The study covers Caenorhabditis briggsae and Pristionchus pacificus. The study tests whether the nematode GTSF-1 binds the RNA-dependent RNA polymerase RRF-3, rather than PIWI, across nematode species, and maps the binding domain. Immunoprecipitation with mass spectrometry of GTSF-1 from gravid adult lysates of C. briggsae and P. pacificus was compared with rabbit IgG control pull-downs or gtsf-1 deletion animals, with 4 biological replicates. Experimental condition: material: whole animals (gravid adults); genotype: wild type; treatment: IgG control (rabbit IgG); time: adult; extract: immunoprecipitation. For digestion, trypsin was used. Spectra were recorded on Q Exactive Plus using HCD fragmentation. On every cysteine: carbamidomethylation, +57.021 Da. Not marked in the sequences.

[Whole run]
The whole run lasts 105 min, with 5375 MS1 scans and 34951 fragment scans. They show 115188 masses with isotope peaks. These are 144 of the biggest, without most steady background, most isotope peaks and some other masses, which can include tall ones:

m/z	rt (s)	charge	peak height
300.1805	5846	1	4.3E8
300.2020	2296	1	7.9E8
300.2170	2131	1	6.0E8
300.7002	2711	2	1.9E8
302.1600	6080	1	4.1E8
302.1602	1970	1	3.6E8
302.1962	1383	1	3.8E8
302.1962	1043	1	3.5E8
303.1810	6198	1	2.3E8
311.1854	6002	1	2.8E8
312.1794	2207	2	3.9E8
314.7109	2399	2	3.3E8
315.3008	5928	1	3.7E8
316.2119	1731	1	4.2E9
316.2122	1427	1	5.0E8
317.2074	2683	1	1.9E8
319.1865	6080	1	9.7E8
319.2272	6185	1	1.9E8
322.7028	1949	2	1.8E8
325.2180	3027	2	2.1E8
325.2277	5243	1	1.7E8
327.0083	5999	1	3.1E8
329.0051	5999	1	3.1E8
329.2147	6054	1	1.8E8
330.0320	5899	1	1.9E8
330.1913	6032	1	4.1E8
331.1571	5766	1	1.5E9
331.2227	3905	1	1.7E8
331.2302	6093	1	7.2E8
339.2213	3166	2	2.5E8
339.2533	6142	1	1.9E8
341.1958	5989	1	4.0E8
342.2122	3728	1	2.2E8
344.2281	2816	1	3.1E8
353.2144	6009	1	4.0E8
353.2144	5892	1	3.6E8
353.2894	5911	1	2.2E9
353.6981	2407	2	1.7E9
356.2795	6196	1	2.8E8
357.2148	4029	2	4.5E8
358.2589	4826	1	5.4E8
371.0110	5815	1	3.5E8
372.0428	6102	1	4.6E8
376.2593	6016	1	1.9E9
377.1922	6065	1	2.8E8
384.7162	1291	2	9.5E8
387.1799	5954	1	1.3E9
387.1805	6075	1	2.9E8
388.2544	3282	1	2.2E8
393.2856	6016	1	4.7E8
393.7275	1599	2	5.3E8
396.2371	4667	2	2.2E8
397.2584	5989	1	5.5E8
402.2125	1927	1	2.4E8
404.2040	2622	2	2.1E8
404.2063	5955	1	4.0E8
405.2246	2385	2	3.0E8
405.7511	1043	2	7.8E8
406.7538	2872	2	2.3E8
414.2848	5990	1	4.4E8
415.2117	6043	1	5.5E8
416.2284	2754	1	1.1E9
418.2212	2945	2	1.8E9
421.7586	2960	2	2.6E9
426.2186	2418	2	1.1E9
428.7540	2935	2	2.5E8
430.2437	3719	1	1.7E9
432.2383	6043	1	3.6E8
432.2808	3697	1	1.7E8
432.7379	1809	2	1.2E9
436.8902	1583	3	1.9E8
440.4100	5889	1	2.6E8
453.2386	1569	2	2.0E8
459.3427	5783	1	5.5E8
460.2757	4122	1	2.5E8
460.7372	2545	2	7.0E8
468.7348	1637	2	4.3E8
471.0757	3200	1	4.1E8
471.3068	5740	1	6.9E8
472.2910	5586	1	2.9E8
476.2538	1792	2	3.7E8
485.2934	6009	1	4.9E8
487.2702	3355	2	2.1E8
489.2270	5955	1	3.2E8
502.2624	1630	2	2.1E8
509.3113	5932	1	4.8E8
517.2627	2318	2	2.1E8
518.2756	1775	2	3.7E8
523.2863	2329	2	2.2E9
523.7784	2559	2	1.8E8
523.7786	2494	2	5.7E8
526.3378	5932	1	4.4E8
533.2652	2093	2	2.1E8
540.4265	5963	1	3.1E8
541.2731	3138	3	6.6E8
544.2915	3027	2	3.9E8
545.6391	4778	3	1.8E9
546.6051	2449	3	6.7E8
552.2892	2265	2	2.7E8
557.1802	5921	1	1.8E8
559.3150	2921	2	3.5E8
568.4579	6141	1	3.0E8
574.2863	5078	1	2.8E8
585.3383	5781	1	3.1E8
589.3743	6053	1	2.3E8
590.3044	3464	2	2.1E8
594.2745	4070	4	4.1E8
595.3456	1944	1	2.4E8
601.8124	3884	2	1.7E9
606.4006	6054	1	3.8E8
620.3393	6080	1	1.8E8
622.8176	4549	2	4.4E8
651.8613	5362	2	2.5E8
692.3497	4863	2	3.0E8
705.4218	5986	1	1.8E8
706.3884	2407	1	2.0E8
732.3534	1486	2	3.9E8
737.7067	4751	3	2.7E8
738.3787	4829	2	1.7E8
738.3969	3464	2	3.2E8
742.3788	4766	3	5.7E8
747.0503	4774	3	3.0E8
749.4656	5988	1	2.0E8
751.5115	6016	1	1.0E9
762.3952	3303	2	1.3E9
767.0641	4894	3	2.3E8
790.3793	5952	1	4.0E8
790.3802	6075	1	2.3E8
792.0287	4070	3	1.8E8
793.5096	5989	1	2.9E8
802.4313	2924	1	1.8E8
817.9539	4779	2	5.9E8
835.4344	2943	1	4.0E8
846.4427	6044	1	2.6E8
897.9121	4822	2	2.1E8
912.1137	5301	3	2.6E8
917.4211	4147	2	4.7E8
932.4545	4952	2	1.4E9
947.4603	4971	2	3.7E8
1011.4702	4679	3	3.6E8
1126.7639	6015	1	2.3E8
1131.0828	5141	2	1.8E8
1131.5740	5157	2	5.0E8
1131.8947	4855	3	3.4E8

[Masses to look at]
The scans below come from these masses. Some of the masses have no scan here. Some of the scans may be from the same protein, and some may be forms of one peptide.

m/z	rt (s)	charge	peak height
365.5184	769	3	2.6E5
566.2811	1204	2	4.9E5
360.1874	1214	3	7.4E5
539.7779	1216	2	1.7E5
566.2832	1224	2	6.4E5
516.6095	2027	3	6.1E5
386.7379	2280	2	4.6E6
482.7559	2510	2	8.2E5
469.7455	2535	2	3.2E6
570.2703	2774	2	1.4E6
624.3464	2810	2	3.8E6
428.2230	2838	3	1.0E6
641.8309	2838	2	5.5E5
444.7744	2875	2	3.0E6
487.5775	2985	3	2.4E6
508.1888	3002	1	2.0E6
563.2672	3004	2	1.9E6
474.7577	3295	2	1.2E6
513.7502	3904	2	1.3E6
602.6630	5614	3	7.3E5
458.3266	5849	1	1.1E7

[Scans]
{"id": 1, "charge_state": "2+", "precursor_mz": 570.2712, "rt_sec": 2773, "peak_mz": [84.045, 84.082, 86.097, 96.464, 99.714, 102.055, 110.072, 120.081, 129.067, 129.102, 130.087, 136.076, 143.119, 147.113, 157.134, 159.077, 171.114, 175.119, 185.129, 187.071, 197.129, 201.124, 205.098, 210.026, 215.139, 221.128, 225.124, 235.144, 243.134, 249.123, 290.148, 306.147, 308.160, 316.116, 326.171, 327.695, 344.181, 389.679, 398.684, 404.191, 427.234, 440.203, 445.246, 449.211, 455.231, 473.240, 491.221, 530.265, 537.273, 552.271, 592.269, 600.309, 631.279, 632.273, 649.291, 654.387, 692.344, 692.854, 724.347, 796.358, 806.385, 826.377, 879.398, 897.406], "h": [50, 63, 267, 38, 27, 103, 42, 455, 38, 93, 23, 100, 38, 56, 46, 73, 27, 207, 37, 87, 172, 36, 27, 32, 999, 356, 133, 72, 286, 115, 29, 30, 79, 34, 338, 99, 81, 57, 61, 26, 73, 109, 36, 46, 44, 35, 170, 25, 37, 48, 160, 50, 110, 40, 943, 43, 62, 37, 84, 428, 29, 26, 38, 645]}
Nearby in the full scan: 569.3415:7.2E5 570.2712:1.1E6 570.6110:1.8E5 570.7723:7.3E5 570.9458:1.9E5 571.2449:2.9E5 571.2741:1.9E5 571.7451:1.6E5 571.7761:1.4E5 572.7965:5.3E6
Proposed peptide: EITFGTSNDR
Chance of being right: 99%
From: T-complex protein 1 subunit epsilon (WBGene00109348, A0A2A6BJC2, Pristionchus pacificus)
Peak identities:
* 84.045 = imm E-H2O
* 86.097 = imm L/I
* 102.055 = a1
* 120.081 = imm F
* 159.077 = int. GT
* 175.119 = y1
* 205.098 = int. FG
* 215.139 = a2
* 221.128 = int. TF-CO
* 225.124 = b2-H2O
* 243.134 = b2
* 249.123 = int. TF
* 290.148 = y2
* 306.147 = int. TFG
* 326.171 = b3-H2O
* 344.181 = b3
* 389.679 = y7-H2O++
* 398.684 = y7++
* 404.191 = y3
* 440.203 = y8-H2O++
* 449.211 = y8++
* 473.240 = b4-H2O
* 491.221 = y4
* 530.265 = b5-H2O
* 592.269 = y5
* 631.279 = y6-H2O
* 649.291 = y6
* 796.358 = y7
* 879.398 = y8-H2O
* 897.406 = y8

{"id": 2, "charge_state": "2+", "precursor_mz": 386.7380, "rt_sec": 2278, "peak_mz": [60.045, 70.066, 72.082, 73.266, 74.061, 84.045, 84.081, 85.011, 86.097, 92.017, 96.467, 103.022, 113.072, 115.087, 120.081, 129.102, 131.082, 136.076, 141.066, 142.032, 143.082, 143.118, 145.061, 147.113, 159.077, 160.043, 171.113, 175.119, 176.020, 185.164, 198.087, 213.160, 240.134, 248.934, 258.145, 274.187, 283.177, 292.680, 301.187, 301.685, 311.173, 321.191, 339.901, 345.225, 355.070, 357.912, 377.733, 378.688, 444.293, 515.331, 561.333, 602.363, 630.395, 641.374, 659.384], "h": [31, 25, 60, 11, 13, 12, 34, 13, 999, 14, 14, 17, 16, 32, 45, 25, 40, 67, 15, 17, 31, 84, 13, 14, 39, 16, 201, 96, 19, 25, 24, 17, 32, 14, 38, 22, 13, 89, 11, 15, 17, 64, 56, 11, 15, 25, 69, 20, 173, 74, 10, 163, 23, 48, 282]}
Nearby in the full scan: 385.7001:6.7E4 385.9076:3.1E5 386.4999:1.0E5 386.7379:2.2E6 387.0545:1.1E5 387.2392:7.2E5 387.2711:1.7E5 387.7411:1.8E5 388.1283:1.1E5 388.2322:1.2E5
Proposed peptide: LGSAGLVR
Chance of being right: 99%
From: T-complex protein 1 subunit epsilon (WBGene00109348, A0A2A6BJC2, Pristionchus pacificus)
Peak identities:
* 60.045 = imm S
* 72.082 = imm V
* 86.097 = imm L/I
* 131.082 = int. SA-CO
* 141.066 = int. SA-H2O
* 143.118 = a2
* 145.061 = int. GS
* 159.077 = int. SA
* 171.113 = b2
* 175.119 = y1
* 185.164 = int. LV-CO
* 213.160 = int. LV
* 240.134 = b3-H2O
* 258.145 = b3
* 274.187 = y2
* 292.680 = y6-H2O++
* 301.685 = y6++
* 311.173 = b4-H2O
* 321.191 = y7-H2O++
* 377.733 = prec-H2O++
* 444.293 = y4
* 515.331 = y5
* 602.363 = y6
* 641.374 = y7-H2O
* 659.384 = y7

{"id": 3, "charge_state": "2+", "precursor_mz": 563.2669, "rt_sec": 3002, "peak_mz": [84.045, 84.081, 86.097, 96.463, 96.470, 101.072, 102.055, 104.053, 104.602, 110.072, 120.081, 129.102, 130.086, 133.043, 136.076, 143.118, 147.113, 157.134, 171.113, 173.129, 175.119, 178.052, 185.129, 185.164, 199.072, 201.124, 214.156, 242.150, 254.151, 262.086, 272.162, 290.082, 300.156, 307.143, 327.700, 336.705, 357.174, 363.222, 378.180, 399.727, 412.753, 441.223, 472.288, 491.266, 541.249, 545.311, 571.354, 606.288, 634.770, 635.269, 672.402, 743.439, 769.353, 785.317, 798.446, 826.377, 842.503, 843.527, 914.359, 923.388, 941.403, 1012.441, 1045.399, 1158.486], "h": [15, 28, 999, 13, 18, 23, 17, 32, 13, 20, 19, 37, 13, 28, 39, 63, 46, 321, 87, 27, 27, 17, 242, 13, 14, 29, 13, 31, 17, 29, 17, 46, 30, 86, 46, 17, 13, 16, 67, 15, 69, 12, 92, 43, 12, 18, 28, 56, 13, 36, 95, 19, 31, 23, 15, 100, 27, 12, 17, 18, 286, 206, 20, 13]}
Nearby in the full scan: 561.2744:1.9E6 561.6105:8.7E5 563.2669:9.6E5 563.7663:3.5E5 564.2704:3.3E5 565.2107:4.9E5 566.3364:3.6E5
Proposed peptide: IADGYDLACK
Chance of being right: 99%
From: T-complex protein 1 subunit epsilon (WBGene00109348, A0A2A6BJC2, Pristionchus pacificus)
Peak identities:
* 84.081 = imm K-NH3
* 86.097 = imm L/I
* 129.102 = y1-H2O
* 130.086 = y1-NH3
* 133.043 = imm C(cam)
* 136.076 = imm Y
* 147.113 = y1
* 157.134 = a2
* 185.129 = b2
* 272.162 = a3
* 300.156 = b3
* 307.143 = y2
* 357.174 = b4
* 378.180 = y3
* 491.266 = y4
* 606.288 = y5
* 635.269 = b6
* 769.353 = y6
* 826.377 = y7
* 923.388 = y8-H2O
* 941.403 = y8
* 1012.441 = y9

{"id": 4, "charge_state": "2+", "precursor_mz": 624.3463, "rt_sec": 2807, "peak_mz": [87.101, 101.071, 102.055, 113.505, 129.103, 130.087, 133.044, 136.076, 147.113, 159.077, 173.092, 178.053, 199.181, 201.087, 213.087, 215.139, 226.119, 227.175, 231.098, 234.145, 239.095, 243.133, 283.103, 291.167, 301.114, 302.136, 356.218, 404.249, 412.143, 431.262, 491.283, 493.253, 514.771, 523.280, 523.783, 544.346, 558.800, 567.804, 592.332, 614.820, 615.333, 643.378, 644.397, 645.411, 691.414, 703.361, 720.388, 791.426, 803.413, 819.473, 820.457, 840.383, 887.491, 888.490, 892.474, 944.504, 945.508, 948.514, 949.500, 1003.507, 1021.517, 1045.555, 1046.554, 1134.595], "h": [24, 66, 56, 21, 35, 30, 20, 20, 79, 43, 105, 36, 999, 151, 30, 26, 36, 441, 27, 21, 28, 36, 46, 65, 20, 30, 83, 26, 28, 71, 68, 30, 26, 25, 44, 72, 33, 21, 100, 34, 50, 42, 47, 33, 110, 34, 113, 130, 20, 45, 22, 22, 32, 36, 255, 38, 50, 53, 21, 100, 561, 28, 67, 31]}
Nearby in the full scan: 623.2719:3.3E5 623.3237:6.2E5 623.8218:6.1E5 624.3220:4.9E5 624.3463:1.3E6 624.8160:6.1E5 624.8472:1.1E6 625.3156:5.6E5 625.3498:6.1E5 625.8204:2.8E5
Proposed peptide: LIETAQTSLGSK
Chance of being right: 99%
From: T-complex protein 1 subunit epsilon (WBGene00109348, A0A2A6BJC2, Pristionchus pacificus)
Peak identities:
* 101.071 = imm Q
* 102.055 = imm E
* 129.103 = y1-H2O
* 130.087 = y1-NH3
* 147.113 = y1
* 173.092 = int. TA
* 199.181 = a2
* 213.087 = int. ET-H2O
* 215.139 = int. IE-CO
* 227.175 = b2
* 231.098 = int. ET
* 234.145 = y2
* 243.133 = int. IE
* 291.167 = y3
* 302.136 = int. ETA
* 356.218 = b3
* 404.249 = y4
* 491.283 = y5
* 558.800 = y11-H2O++
* 567.804 = y11++
* 592.332 = y6
* 703.361 = y7-NH3
* 720.388 = y7
* 791.426 = y8
* 892.474 = y9
* 1003.507 = y10-H2O
* 1021.517 = y10
* 1134.595 = y11

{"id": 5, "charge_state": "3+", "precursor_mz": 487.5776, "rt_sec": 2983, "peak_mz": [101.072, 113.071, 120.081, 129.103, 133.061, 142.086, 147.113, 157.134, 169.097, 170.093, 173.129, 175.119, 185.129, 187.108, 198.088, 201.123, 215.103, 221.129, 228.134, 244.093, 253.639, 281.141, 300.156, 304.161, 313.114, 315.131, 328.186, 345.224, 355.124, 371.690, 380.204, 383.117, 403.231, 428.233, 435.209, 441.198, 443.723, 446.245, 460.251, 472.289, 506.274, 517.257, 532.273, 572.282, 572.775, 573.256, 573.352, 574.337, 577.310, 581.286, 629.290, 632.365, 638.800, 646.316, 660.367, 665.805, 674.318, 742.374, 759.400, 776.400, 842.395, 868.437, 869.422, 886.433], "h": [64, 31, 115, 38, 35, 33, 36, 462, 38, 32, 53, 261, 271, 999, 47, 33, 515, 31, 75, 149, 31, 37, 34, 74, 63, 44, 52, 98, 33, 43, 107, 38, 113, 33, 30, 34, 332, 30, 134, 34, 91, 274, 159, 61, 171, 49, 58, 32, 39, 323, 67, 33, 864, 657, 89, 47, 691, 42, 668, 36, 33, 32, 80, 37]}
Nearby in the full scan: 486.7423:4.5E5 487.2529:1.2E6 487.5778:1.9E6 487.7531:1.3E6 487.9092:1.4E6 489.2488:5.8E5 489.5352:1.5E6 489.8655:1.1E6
Proposed peptide: LADQFPVEDRDR
Chance of being right: 99%
From: T-complex protein 1 subunit epsilon (WBGene00109348, A0A2A6BJC2, Pristionchus pacificus)
Peak identities:
* 101.072 = imm Q
* 120.081 = imm F
* 157.134 = a2
* 175.119 = y1
* 185.129 = b2
* 244.093 = int. DQ
* 281.141 = y4++
* 300.156 = b3
* 315.131 = int. ADQ
* 428.233 = y3-H2O
* 435.209 = y7-NH3++
* 441.198 = int. PVED
* 443.723 = y7++
* 446.245 = y3
* 517.257 = y8++
* 572.282 = y9-H2O++
* 572.775 = y9-NH3++
* 581.286 = y9++
* 638.800 = y10++
* 665.805 = y11-NH3++
* 674.318 = y11++
* 886.433 = y7

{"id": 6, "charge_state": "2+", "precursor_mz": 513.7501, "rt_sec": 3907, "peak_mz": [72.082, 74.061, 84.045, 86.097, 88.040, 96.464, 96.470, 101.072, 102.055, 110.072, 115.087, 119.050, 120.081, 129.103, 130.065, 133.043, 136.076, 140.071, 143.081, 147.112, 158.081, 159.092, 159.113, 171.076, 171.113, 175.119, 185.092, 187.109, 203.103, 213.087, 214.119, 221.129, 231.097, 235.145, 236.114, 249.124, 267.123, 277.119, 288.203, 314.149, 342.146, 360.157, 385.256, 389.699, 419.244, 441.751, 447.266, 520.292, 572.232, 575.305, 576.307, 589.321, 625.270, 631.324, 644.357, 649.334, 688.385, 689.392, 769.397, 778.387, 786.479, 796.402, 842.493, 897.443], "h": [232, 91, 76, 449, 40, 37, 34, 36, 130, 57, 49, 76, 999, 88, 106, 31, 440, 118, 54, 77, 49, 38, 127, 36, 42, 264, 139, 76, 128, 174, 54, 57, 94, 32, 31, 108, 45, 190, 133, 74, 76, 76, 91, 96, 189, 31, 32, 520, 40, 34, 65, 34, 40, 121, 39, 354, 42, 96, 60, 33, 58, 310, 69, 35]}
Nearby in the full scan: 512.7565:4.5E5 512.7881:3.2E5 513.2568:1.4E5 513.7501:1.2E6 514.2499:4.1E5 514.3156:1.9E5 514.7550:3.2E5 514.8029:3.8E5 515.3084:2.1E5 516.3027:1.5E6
Proposed peptide: ETFETMIR
Chance of being right: 99%
From: T-complex protein 1 subunit epsilon (WBGene00109348, A0A2A6BJC2, Pristionchus pacificus)
Peak identities:
* 74.061 = imm T
* 84.045 = imm E-H2O
* 86.097 = imm L/I
* 102.055 = a1
* 120.081 = imm F
* 175.119 = y1
* 203.103 = a2
* 213.087 = b2-H2O
* 221.129 = int. TF-CO
* 231.097 = b2
* 249.124 = int. TF
* 277.119 = int. FE
* 288.203 = y2
* 360.157 = b3-H2O
* 389.699 = y6-H2O++
* 419.244 = y3
* 520.292 = y4
* 631.324 = y5-H2O
* 649.334 = y5
* 778.387 = y6-H2O
* 796.402 = y6
* 897.443 = y7

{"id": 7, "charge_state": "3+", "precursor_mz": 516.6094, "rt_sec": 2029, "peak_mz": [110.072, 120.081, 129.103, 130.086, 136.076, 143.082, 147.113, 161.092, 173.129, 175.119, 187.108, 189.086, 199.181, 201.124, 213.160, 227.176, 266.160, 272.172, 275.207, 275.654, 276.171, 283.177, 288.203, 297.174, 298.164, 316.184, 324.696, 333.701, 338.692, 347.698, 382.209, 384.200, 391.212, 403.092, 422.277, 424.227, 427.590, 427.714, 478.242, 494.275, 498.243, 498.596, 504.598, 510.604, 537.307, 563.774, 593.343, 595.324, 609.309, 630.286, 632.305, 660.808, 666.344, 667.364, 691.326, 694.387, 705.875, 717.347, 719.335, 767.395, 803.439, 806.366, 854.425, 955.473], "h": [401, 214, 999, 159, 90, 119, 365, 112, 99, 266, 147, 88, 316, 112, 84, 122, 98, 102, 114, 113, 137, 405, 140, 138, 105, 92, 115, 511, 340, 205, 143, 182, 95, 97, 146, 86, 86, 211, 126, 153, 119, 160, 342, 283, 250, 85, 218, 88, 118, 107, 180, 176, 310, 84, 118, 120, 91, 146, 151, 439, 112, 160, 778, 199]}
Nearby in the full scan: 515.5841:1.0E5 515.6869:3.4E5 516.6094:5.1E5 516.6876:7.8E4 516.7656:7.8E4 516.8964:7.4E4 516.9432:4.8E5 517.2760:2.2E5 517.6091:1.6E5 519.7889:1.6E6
Proposed peptide: HKLDVTSTEDFKK
Chance of being right: 99%
From: T-complex protein 1 subunit epsilon (WBGene00109348, A0A2A6BJC2, Pristionchus pacificus)
Peak identities:
* 110.072 = imm H
* 120.081 = imm F
* 129.103 = y1-H2O
* 130.086 = y1-NH3
* 147.113 = y1
* 161.092 = int. TS-CO
* 173.129 = int. VT-CO
* 189.086 = int. TS
* 201.124 = int. VT
* 266.160 = b2
* 275.207 = y2
* 276.171 = int. FK
* 297.174 = b5++
* 338.692 = b6-H2O++
* 347.698 = b6++
* 382.209 = b7-H2O++
* 384.200 = y6++
* 391.212 = b7++
* 422.277 = y3
* 427.714 = y7++
* 478.242 = y8++
* 494.275 = b4
* 510.604 = prec-H2O+++
* 537.307 = y4
* 563.774 = b10++
* 593.343 = b5
* 666.344 = y5
* 694.387 = b6
* 705.875 = y12++
* 767.395 = y6
* 854.425 = y7
* 955.473 = y8

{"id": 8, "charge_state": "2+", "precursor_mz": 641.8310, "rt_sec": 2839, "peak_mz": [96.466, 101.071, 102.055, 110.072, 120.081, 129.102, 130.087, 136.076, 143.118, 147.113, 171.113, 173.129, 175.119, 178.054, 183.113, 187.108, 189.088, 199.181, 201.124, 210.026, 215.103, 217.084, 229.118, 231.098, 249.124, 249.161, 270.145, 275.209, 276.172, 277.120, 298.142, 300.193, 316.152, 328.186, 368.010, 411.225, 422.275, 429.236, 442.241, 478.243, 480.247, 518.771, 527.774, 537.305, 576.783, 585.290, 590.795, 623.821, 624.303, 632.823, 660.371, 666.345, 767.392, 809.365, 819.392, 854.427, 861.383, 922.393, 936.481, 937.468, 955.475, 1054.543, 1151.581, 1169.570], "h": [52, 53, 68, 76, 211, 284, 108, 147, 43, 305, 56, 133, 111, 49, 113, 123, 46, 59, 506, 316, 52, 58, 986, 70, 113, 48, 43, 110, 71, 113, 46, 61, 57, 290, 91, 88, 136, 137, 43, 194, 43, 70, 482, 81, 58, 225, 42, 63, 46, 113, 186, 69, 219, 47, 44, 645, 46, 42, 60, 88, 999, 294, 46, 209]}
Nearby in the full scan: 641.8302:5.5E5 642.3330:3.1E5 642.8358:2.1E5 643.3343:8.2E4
Against scan 7, the neutral mass is about 265.16 Da lighter. Shared peaks include scan 7's y2, y3, y4, y5, y6, y7, y8 and y8++. Moved by the same mass: scan 7's b4 to 229.118 (b2 here), b5 to 328.186 (b3 here), b6 to 429.236 (b4 here).
Proposed peptide: LDVTSTEDFKK
Chance of being right: 99%
From: T-complex protein 1 subunit epsilon (WBGene00109348, A0A2A6BJC2, Pristionchus pacificus)
Peak identities:
* 102.055 = imm E
* 120.081 = imm F
* 129.102 = y1-H2O
* 130.087 = y1-NH3
* 147.113 = y1
* 187.108 = int. DV-CO
* 189.088 = int. TS
* 201.124 = a2
* 215.103 = int. DV
* 229.118 = b2
* 231.098 = int. TE
* 275.209 = y2
* 276.172 = int. FK
* 298.142 = int. DVT-H2O
* 300.193 = a3
* 316.152 = int. DVT
* 328.186 = b3
* 411.225 = b4-H2O
* 422.275 = y3
* 429.236 = b4
* 478.243 = y8++
* 518.771 = y9-H2O++
* 527.774 = y9++
* 537.305 = y4
* 585.290 = y10++
* 632.823 = prec-H2O++
* 666.345 = y5
* 767.392 = y6
* 854.427 = y7
* 861.383 = b8
* 937.468 = y8-H2O
* 955.475 = y8
* 1054.543 = y9
* 1169.570 = y10

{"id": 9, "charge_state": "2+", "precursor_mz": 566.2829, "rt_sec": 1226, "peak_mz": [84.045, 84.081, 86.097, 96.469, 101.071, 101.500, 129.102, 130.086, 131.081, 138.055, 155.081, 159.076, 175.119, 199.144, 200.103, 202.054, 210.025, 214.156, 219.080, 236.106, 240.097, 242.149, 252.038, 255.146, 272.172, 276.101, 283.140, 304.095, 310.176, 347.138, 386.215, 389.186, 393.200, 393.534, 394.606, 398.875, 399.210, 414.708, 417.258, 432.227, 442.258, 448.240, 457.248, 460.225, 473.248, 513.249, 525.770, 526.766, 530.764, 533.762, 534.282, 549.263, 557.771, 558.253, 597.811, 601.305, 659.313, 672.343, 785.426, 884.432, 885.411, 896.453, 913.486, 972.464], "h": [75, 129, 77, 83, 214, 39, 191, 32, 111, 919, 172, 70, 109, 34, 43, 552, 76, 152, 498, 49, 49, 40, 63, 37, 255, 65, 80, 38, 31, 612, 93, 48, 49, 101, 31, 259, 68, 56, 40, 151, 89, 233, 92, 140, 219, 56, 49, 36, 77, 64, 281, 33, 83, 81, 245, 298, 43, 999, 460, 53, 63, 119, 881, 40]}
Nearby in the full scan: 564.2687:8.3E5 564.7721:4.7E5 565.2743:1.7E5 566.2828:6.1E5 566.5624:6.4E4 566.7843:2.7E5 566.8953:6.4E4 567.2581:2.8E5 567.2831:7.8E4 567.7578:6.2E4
Proposed peptide: AM[Oxidation]QIAQSNPR
Chance of being right: 99%
From: T-complex protein 1 subunit epsilon (WBGene00109348, A0A2A6BJC2, Pristionchus pacificus)
Peak identities:
* 84.045 = imm Q-NH3
* 86.097 = imm L/I
* 101.071 = imm Q
* 155.081 = b2-CH4SO
* 175.119 = y1
* 200.103 = int. AQ
* 214.156 = int. QI-CO
* 219.080 = b2
* 242.149 = int. QI
* 255.146 = y2-NH3
* 272.172 = y2
* 276.101 = int. M[Oxidation]Q
* 283.140 = b3-CH4SO
* 347.138 = b3
* 386.215 = y3
* 389.186 = int. M[Oxidation]QI
* 432.227 = a4
* 448.240 = y8-H2O++
* 457.248 = y8++
* 460.225 = b4
* 473.248 = y4
* 513.249 = b5-H2O
* 530.764 = y9++
* 534.282 = prec-CH4SO++
* 557.771 = prec-NH3++
* 601.305 = y5
* 659.313 = b6
* 672.343 = y6
* 785.426 = y7
* 896.453 = y8-NH3
* 913.486 = y8

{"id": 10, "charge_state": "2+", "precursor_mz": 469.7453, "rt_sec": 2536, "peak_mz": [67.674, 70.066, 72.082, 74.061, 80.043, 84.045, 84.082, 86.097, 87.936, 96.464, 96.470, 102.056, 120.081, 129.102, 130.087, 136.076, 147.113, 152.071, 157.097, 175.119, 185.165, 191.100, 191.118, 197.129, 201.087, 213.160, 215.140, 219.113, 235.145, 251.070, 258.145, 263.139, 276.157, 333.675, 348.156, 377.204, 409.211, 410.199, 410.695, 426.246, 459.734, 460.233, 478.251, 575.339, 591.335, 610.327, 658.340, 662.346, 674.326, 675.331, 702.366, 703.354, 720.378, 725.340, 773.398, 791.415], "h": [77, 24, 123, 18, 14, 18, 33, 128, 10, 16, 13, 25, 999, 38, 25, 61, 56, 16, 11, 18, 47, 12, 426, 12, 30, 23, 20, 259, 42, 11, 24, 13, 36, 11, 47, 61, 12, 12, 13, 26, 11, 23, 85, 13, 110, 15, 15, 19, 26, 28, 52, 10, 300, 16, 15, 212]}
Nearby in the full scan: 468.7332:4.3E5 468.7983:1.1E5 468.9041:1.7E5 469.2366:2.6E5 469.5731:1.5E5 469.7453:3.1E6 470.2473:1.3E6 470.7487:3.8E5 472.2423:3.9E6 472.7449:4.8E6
Proposed peptide: FAELTTEK
Chance of being right: 99%
From: T-complex protein 1 subunit epsilon (WBGene00109348, A0A2A6BJC2, Pristionchus pacificus)
Peak identities:
* 74.061 = imm T
* 84.045 = imm E-H2O
* 84.082 = imm K-NH3
* 86.097 = imm L/I
* 102.056 = imm E
* 120.081 = imm F
* 129.102 = y1-H2O
* 130.087 = y1-NH3
* 147.113 = y1
* 191.118 = a2
* 197.129 = int. LT-H2O
* 201.087 = int. AE
* 215.140 = int. LT
* 219.113 = b2
* 258.145 = y2-H2O
* 276.157 = y2
* 348.156 = b3
* 377.204 = y3
* 478.251 = y4
* 591.335 = y5
* 702.366 = y6-H2O
* 703.354 = y6-NH3
* 720.378 = y6
* 773.398 = y7-H2O
* 791.415 = y7

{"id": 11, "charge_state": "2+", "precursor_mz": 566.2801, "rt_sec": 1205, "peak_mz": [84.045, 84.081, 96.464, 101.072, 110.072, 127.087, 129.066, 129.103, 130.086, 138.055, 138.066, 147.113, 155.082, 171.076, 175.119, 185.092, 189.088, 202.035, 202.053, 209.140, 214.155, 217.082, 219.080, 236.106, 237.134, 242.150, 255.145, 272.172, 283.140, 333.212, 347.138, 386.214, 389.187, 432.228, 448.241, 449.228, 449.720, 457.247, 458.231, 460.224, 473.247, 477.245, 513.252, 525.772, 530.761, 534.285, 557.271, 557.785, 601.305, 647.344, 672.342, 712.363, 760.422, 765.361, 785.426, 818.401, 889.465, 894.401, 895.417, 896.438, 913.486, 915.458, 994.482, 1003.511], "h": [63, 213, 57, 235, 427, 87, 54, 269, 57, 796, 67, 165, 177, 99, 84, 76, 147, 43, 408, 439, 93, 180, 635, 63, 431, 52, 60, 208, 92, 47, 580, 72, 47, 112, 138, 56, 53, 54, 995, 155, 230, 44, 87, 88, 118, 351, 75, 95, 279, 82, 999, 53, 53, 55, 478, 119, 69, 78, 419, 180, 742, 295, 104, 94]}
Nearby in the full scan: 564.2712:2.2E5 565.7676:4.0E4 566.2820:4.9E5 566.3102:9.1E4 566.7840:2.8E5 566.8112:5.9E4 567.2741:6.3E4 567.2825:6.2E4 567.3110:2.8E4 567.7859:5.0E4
The same precursor as scan 9 and at about the same time. Shared peaks include scan 9's y3, y4, y5, y6, y7, y8, y8++ and y9++.
Proposed peptide: AM[Oxidation]QIAQSNPR
Chance of being right: 90%
From: T-complex protein 1 subunit epsilon (WBGene00109348, A0A2A6BJC2, Pristionchus pacificus)
Peak identities:
* 84.045 = imm Q-NH3
* 101.072 = imm Q
* 155.082 = b2-CH4SO
* 175.119 = y1
* 219.080 = b2
* 255.145 = y2-NH3
* 272.172 = y2
* 283.140 = b3-CH4SO
* 347.138 = b3
* 386.214 = y3
* 389.187 = int. M[Oxidation]QI
* 432.228 = a4
* 448.241 = y8-H2O++
* 457.247 = y8++
* 460.224 = b4
* 473.247 = y4
* 513.252 = b5-H2O
* 530.761 = y9++
* 534.285 = prec-CH4SO++
* 557.271 = prec-H2O++
* 601.305 = y5
* 672.342 = y6
* 785.426 = y7
* 913.486 = y8

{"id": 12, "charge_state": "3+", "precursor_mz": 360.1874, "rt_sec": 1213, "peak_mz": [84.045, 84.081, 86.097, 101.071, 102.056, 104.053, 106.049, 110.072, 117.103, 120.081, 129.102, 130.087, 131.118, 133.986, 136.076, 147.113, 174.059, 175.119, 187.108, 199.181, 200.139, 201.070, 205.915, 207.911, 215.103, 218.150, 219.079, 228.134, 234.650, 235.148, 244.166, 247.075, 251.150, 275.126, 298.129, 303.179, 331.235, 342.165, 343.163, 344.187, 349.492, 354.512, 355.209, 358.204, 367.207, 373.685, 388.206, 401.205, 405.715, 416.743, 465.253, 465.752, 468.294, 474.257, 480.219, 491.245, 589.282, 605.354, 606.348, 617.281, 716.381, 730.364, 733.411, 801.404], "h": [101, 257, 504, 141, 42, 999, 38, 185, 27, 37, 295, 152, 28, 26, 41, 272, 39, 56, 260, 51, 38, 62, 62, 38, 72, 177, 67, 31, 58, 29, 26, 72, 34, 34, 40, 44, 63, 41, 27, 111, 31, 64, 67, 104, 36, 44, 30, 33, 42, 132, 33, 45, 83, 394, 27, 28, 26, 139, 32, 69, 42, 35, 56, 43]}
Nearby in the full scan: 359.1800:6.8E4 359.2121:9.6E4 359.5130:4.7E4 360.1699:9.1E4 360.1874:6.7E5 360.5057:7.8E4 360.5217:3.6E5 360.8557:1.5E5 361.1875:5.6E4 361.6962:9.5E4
Proposed peptide: MDVQHHIAK
Chance of being right: 99%
From: T-complex protein 1 subunit epsilon (WBGene00109348, A0A2A6BJC2, Pristionchus pacificus)
Peak identities:
* 84.045 = imm Q-NH3
* 84.081 = imm K-NH3
* 86.097 = imm L/I
* 101.071 = imm Q
* 104.053 = imm M
* 110.072 = imm H
* 129.102 = y1-H2O
* 130.087 = y1-NH3
* 147.113 = y1
* 187.108 = int. DV-CO
* 200.139 = y2-H2O
* 215.103 = int. DV
* 218.150 = y2
* 219.079 = a2
* 228.134 = int. VQ
* 234.650 = y4++
* 247.075 = b2
* 251.150 = int. HI
* 275.126 = int. HH
* 303.179 = y5++
* 331.235 = y3
* 343.163 = int. DVQ
* 354.512 = prec-NH3+++
* 367.207 = y6++
* 416.743 = y7++
* 465.253 = y8-H2O++
* 468.294 = y4
* 474.257 = y8++
* 480.219 = int. DVQH
* 605.354 = y5
* 716.381 = y6-NH3
* 733.411 = y6

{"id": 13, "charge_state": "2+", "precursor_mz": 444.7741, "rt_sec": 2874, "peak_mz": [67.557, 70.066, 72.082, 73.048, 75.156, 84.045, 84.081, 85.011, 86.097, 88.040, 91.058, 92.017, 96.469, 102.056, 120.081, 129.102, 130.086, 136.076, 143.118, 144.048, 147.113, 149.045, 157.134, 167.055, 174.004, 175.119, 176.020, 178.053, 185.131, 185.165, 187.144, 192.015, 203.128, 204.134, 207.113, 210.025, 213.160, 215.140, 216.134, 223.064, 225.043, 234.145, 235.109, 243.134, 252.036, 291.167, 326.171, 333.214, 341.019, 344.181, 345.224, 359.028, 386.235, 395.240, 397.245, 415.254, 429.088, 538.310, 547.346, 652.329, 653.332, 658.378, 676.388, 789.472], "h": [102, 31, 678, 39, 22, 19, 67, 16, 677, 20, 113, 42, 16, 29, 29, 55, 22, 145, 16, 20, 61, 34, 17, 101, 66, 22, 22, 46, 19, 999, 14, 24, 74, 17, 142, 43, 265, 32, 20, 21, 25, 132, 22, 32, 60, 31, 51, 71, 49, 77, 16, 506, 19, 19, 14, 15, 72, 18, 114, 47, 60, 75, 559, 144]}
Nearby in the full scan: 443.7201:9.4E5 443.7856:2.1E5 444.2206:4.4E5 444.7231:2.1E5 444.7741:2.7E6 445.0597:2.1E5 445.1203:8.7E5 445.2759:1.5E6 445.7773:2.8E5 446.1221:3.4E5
Proposed peptide: VIETLVSK
Chance of being right: 99%
From: T-complex protein 1 subunit epsilon (WBGene00109348, A0A2A6BJC2, Pristionchus pacificus)
Peak identities:
* 72.082 = imm V
* 84.045 = imm E-H2O
* 84.081 = imm K-NH3
* 86.097 = imm L/I
* 102.056 = imm E
* 129.102 = y1-H2O
* 130.086 = y1-NH3
* 147.113 = y1
* 185.165 = a2
* 213.160 = b2
* 215.140 = y4-NH3++
* 216.134 = y2-H2O
* 234.145 = y2
* 243.134 = int. IE
* 326.171 = int. IET-H2O
* 333.214 = y3
* 344.181 = int. IET
* 386.235 = y7-H2O++
* 395.240 = y7++
* 547.346 = y5
* 658.378 = y6-H2O
* 676.388 = y6
* 789.472 = y7

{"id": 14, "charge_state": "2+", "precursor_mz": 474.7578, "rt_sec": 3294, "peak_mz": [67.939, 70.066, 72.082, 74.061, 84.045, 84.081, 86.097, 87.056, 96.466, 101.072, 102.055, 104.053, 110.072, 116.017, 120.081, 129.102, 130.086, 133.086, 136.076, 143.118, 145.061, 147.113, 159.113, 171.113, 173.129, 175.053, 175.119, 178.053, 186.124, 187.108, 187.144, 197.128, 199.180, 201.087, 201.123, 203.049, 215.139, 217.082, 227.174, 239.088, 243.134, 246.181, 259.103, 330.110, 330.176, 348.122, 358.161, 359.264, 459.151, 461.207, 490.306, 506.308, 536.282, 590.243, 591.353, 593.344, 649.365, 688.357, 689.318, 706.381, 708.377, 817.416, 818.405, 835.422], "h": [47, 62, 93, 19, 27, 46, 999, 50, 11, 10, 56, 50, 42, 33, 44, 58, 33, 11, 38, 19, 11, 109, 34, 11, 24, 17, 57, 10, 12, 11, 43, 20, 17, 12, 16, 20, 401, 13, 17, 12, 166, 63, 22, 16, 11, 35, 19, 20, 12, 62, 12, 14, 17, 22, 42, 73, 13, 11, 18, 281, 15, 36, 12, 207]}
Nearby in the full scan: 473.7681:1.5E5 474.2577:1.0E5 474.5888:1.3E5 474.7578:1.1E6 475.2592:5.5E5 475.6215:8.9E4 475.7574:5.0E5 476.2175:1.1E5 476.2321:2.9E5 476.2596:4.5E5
Proposed peptide: LEDTMLVK
Chance of being right: 99%
From: T-complex protein 1 subunit epsilon (WBGene00109348, A0A2A6BJC2, Pristionchus pacificus)
Peak identities:
* 72.082 = imm V
* 74.061 = imm T
* 84.045 = imm E-H2O
* 84.081 = imm K-NH3
* 86.097 = imm L/I
* 102.055 = imm E
* 104.053 = imm M
* 129.102 = y1-H2O
* 130.086 = y1-NH3
* 147.113 = y1
* 215.139 = a2
* 217.082 = int. DT
* 243.134 = b2
* 246.181 = y2
* 330.110 = int. DTM-H2O
* 348.122 = int. DTM
* 358.161 = b3
* 359.264 = y3
* 461.207 = int. DTML
* 490.306 = y4
* 590.243 = b5
* 591.353 = y5
* 706.381 = y6
* 817.416 = y7-H2O
* 835.422 = y7

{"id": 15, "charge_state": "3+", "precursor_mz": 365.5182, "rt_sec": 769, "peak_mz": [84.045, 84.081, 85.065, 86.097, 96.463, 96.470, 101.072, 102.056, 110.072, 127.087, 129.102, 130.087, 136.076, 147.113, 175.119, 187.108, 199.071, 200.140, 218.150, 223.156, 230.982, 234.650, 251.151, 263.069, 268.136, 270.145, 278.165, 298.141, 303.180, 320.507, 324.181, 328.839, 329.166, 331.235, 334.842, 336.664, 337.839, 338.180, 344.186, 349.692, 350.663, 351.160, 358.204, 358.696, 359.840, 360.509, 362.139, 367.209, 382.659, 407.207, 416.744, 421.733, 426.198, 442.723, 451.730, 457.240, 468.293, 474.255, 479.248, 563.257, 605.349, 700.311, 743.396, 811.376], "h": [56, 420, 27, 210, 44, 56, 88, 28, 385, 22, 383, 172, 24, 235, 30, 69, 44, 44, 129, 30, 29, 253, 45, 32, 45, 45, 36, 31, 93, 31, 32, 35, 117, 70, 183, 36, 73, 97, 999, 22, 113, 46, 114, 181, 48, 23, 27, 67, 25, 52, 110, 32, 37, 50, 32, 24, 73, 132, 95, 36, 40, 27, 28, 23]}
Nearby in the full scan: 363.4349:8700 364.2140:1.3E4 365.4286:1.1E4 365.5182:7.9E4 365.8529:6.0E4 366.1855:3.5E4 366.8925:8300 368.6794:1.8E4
Relative to scan 12, this peptide measures about 15.99 Da heavier. Shared peaks include scan 12's y3, y4, y4++, y5, y5++, y6++, y7++ and y8++. Moved by the same mass: scan 12's b2 to 263.069.
Proposed peptide: M[Oxidation]DVQHHIAK
Chance of being right: 99%
From: T-complex protein 1 subunit epsilon (WBGene00109348, A0A2A6BJC2, Pristionchus pacificus)
Peak identities:
* 84.045 = imm Q-NH3
* 84.081 = imm K-NH3
* 86.097 = imm L/I
* 101.072 = imm Q
* 110.072 = imm H
* 129.102 = y1-H2O
* 130.087 = y1-NH3
* 147.113 = y1
* 199.071 = b2-CH4SO
* 200.140 = y2-H2O
* 218.150 = y2
* 234.650 = y4++
* 263.069 = b2
* 278.165 = y7+++
* 298.141 = b3-CH4SO
* 303.180 = y5++
* 331.235 = y3
* 344.186 = prec-CH4SO+++
* 358.696 = y6-NH3++
* 359.840 = prec-NH3+++
* 362.139 = b3
* 367.209 = y6++
* 382.659 = b6++
* 416.744 = y7++
* 426.198 = b4-CH4SO
* 468.293 = y4
* 474.255 = y8++
* 563.257 = b5-CH4SO
* 605.349 = y5
* 700.311 = b6-CH4SO

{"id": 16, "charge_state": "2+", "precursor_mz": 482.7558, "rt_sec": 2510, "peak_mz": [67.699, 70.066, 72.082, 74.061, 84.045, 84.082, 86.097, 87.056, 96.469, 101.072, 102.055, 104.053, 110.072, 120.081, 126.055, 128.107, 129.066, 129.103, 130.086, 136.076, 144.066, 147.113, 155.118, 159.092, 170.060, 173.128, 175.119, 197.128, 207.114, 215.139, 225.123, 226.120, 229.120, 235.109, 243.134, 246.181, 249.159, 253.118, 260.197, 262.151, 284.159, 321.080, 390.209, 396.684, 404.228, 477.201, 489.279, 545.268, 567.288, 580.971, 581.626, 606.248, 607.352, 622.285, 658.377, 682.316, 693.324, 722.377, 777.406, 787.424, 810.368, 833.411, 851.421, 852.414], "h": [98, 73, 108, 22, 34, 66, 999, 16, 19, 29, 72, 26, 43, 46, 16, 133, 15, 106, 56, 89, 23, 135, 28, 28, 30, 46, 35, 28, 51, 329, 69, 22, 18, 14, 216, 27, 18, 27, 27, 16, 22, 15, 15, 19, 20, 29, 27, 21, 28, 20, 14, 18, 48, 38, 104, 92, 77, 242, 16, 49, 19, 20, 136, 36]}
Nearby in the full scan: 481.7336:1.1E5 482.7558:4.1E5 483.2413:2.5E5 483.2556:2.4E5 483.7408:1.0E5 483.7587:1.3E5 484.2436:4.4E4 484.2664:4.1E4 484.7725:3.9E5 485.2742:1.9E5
Against scan 14, this peptide measures about 16.00 Da heavier. The peaks in common include scan 14's b2, y1 and y2. Shifted by that mass: that scan's b5 to 606.248, y5 to 607.352, y6 to 722.377, y7 to 851.421.
Proposed peptide: LEDTM[Oxidation]LVK
Chance of being right: 99%
From: T-complex protein 1 subunit epsilon (WBGene00109348, A0A2A6BJC2, Pristionchus pacificus)
Peak identities:
* 72.082 = imm V
* 74.061 = imm T
* 84.045 = imm E-H2O
* 84.082 = imm K-NH3
* 86.097 = imm L/I
* 102.055 = imm E
* 104.053 = imm M
* 129.103 = y1-H2O
* 130.086 = y1-NH3
* 147.113 = y1
* 215.139 = a2
* 225.123 = b2-H2O
* 243.134 = b2
* 246.181 = y2
* 477.201 = int. DTM[Oxidation]L
* 489.279 = y4-NH3
* 606.248 = b5
* 607.352 = y5
* 658.377 = y6-CH4SO
* 722.377 = y6
* 787.424 = y7-CH4SO
* 833.411 = y7-H2O
* 851.421 = y7

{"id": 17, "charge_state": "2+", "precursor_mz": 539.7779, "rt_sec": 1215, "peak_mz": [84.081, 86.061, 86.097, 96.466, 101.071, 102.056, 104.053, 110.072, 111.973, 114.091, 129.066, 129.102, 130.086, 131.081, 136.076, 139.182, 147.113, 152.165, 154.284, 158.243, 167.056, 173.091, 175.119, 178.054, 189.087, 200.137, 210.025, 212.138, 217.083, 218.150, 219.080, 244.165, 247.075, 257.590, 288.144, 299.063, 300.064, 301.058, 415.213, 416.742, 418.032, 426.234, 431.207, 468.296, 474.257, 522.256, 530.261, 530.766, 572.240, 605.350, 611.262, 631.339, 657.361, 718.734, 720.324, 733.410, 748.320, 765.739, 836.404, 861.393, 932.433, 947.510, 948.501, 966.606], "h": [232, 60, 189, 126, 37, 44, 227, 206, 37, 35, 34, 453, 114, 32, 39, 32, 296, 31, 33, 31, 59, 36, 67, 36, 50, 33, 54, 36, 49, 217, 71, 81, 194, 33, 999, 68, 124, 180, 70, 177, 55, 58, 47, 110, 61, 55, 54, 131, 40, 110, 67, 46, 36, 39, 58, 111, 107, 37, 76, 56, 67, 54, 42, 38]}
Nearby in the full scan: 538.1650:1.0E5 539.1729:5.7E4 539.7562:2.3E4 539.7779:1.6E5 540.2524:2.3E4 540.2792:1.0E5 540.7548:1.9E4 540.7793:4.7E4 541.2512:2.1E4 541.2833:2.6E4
Same neutral mass as scan 12, at another charge and at about the same time. Shared peaks include that scan's b2, y1, y2, y4, y5, y6, y7++ and y8++.
Proposed peptide: MDVQHHIAK
Chance of being right: 99%
From: T-complex protein 1 subunit epsilon (WBGene00109348, A0A2A6BJC2, Pristionchus pacificus)
Peak identities:
* 84.081 = imm K-NH3
* 86.097 = imm L/I
* 101.071 = imm Q
* 104.053 = imm M
* 110.072 = imm H
* 129.102 = y1-H2O
* 130.086 = y1-NH3
* 147.113 = y1
* 218.150 = y2
* 219.080 = a2
* 247.075 = b2
* 416.742 = y7++
* 431.207 = b7++
* 468.296 = y4
* 474.257 = y8++
* 530.766 = prec-H2O++
* 605.350 = y5
* 611.262 = b5
* 720.324 = a6
* 733.410 = y6
* 748.320 = b6
* 861.393 = b7
* 932.433 = b8
* 947.510 = y8

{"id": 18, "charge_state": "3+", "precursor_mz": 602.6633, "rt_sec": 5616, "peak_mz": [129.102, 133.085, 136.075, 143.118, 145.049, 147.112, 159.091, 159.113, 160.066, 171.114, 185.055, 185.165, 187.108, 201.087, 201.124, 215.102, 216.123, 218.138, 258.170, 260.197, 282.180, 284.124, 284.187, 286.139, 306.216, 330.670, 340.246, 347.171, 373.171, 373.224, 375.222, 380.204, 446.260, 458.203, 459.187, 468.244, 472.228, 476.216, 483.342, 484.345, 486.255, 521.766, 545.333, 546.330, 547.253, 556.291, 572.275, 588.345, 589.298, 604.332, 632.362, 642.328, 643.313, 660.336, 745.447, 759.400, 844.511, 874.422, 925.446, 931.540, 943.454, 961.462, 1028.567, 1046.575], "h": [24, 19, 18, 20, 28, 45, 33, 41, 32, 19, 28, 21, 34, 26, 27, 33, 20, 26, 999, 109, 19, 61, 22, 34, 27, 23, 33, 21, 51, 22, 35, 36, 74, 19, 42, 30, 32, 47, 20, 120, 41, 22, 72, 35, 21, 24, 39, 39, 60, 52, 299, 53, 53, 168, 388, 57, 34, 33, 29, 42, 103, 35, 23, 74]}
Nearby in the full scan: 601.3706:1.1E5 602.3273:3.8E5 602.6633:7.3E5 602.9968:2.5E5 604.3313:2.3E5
Proposed peptide: QFAEIAVDSVLSVADLK via the M+1 peak
Chance of being right: 99%
From: T-complex protein 1 subunit epsilon (WBGene00109348, A0A2A6BJC2, Pristionchus pacificus)
Peak identities:
* 129.102 = y1-H2O
* 143.118 = int. AV-CO
* 147.112 = y1
* 159.113 = int. SV-CO
* 171.114 = int. AV
* 187.108 = int. SV
* 201.087 = int. AE
* 201.124 = int. LS
* 215.102 = int. VD
* 260.197 = y2
* 286.139 = int. AVD
* 347.171 = b3
* 373.171 = int. AVDS
* 373.224 = y7++
* 375.222 = y3
* 446.260 = y4
* 458.203 = b4-H2O
* 459.187 = b4-NH3
* 476.216 = b4
* 545.333 = y5
* 572.275 = b5-NH3
* 589.298 = b5
* 632.362 = y6
* 642.328 = b6-H2O
* 643.313 = b6-NH3
* 660.336 = b6
* 745.447 = y7
* 759.400 = b7
* 844.511 = y8
* 874.422 = b8
* 931.540 = y9
* 943.454 = b9-H2O
* 961.462 = b9
* 1028.567 = y10-H2O
* 1046.575 = y10

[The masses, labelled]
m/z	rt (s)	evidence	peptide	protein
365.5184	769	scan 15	M[Oxidation]DVQHHIAK	T-complex protein 1 subunit epsilon (A0A2A6BJC2)
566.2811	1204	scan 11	AM[Oxidation]QIAQSNPR	T-complex protein 1 subunit epsilon (A0A2A6BJC2)
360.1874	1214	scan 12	MDVQHHIAK	T-complex protein 1 subunit epsilon (A0A2A6BJC2)
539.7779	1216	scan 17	MDVQHHIAK	T-complex protein 1 subunit epsilon (A0A2A6BJC2)
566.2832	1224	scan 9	AM[Oxidation]QIAQSNPR	T-complex protein 1 subunit epsilon (A0A2A6BJC2)
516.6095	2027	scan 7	HKLDVTSTEDFKK	T-complex protein 1 subunit epsilon (A0A2A6BJC2)
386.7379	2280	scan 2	LGSAGLVR	T-complex protein 1 subunit epsilon (A0A2A6BJC2)
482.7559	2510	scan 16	LEDTM[Oxidation]LVK	T-complex protein 1 subunit epsilon (A0A2A6BJC2)
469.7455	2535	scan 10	FAELTTEK	T-complex protein 1 subunit epsilon (A0A2A6BJC2)
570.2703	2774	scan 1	EITFGTSNDR	T-complex protein 1 subunit epsilon (A0A2A6BJC2)
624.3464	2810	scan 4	LIETAQTSLGSK	T-complex protein 1 subunit epsilon (A0A2A6BJC2)
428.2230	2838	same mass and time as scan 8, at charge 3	LDVTSTEDFKK	T-complex protein 1 subunit epsilon (A0A2A6BJC2)
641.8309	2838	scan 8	LDVTSTEDFKK	T-complex protein 1 subunit epsilon (A0A2A6BJC2)
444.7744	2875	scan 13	VIETLVSK	T-complex protein 1 subunit epsilon (A0A2A6BJC2)
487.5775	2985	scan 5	LADQFPVEDRDR	T-complex protein 1 subunit epsilon (A0A2A6BJC2)
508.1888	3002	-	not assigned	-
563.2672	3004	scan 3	IADGYDLACK	T-complex protein 1 subunit epsilon (A0A2A6BJC2)
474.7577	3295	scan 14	LEDTMLVK	T-complex protein 1 subunit epsilon (A0A2A6BJC2)
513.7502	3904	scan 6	ETFETMIR	T-complex protein 1 subunit epsilon (A0A2A6BJC2)
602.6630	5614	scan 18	QFAEIAVDSVLSVADLK via the M+1 peak	T-complex protein 1 subunit epsilon (A0A2A6BJC2)
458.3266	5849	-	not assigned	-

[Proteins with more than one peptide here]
- Scans 1, 2, 3, 4, 5, 6, 7, 8, 9, 10, 11, 12, 13, 14, 15, 16, 17 and 18: 14 peptides of T-complex protein 1 subunit epsilon (WBGene00109348, A0A2A6BJC2, Pristionchus pacificus). These scans cover residues 81-89, 133-142, 151-174, 182-198, 217-224, 262-274, 281-288, 343-368, 477-486 and 504-511 of its 540 residues.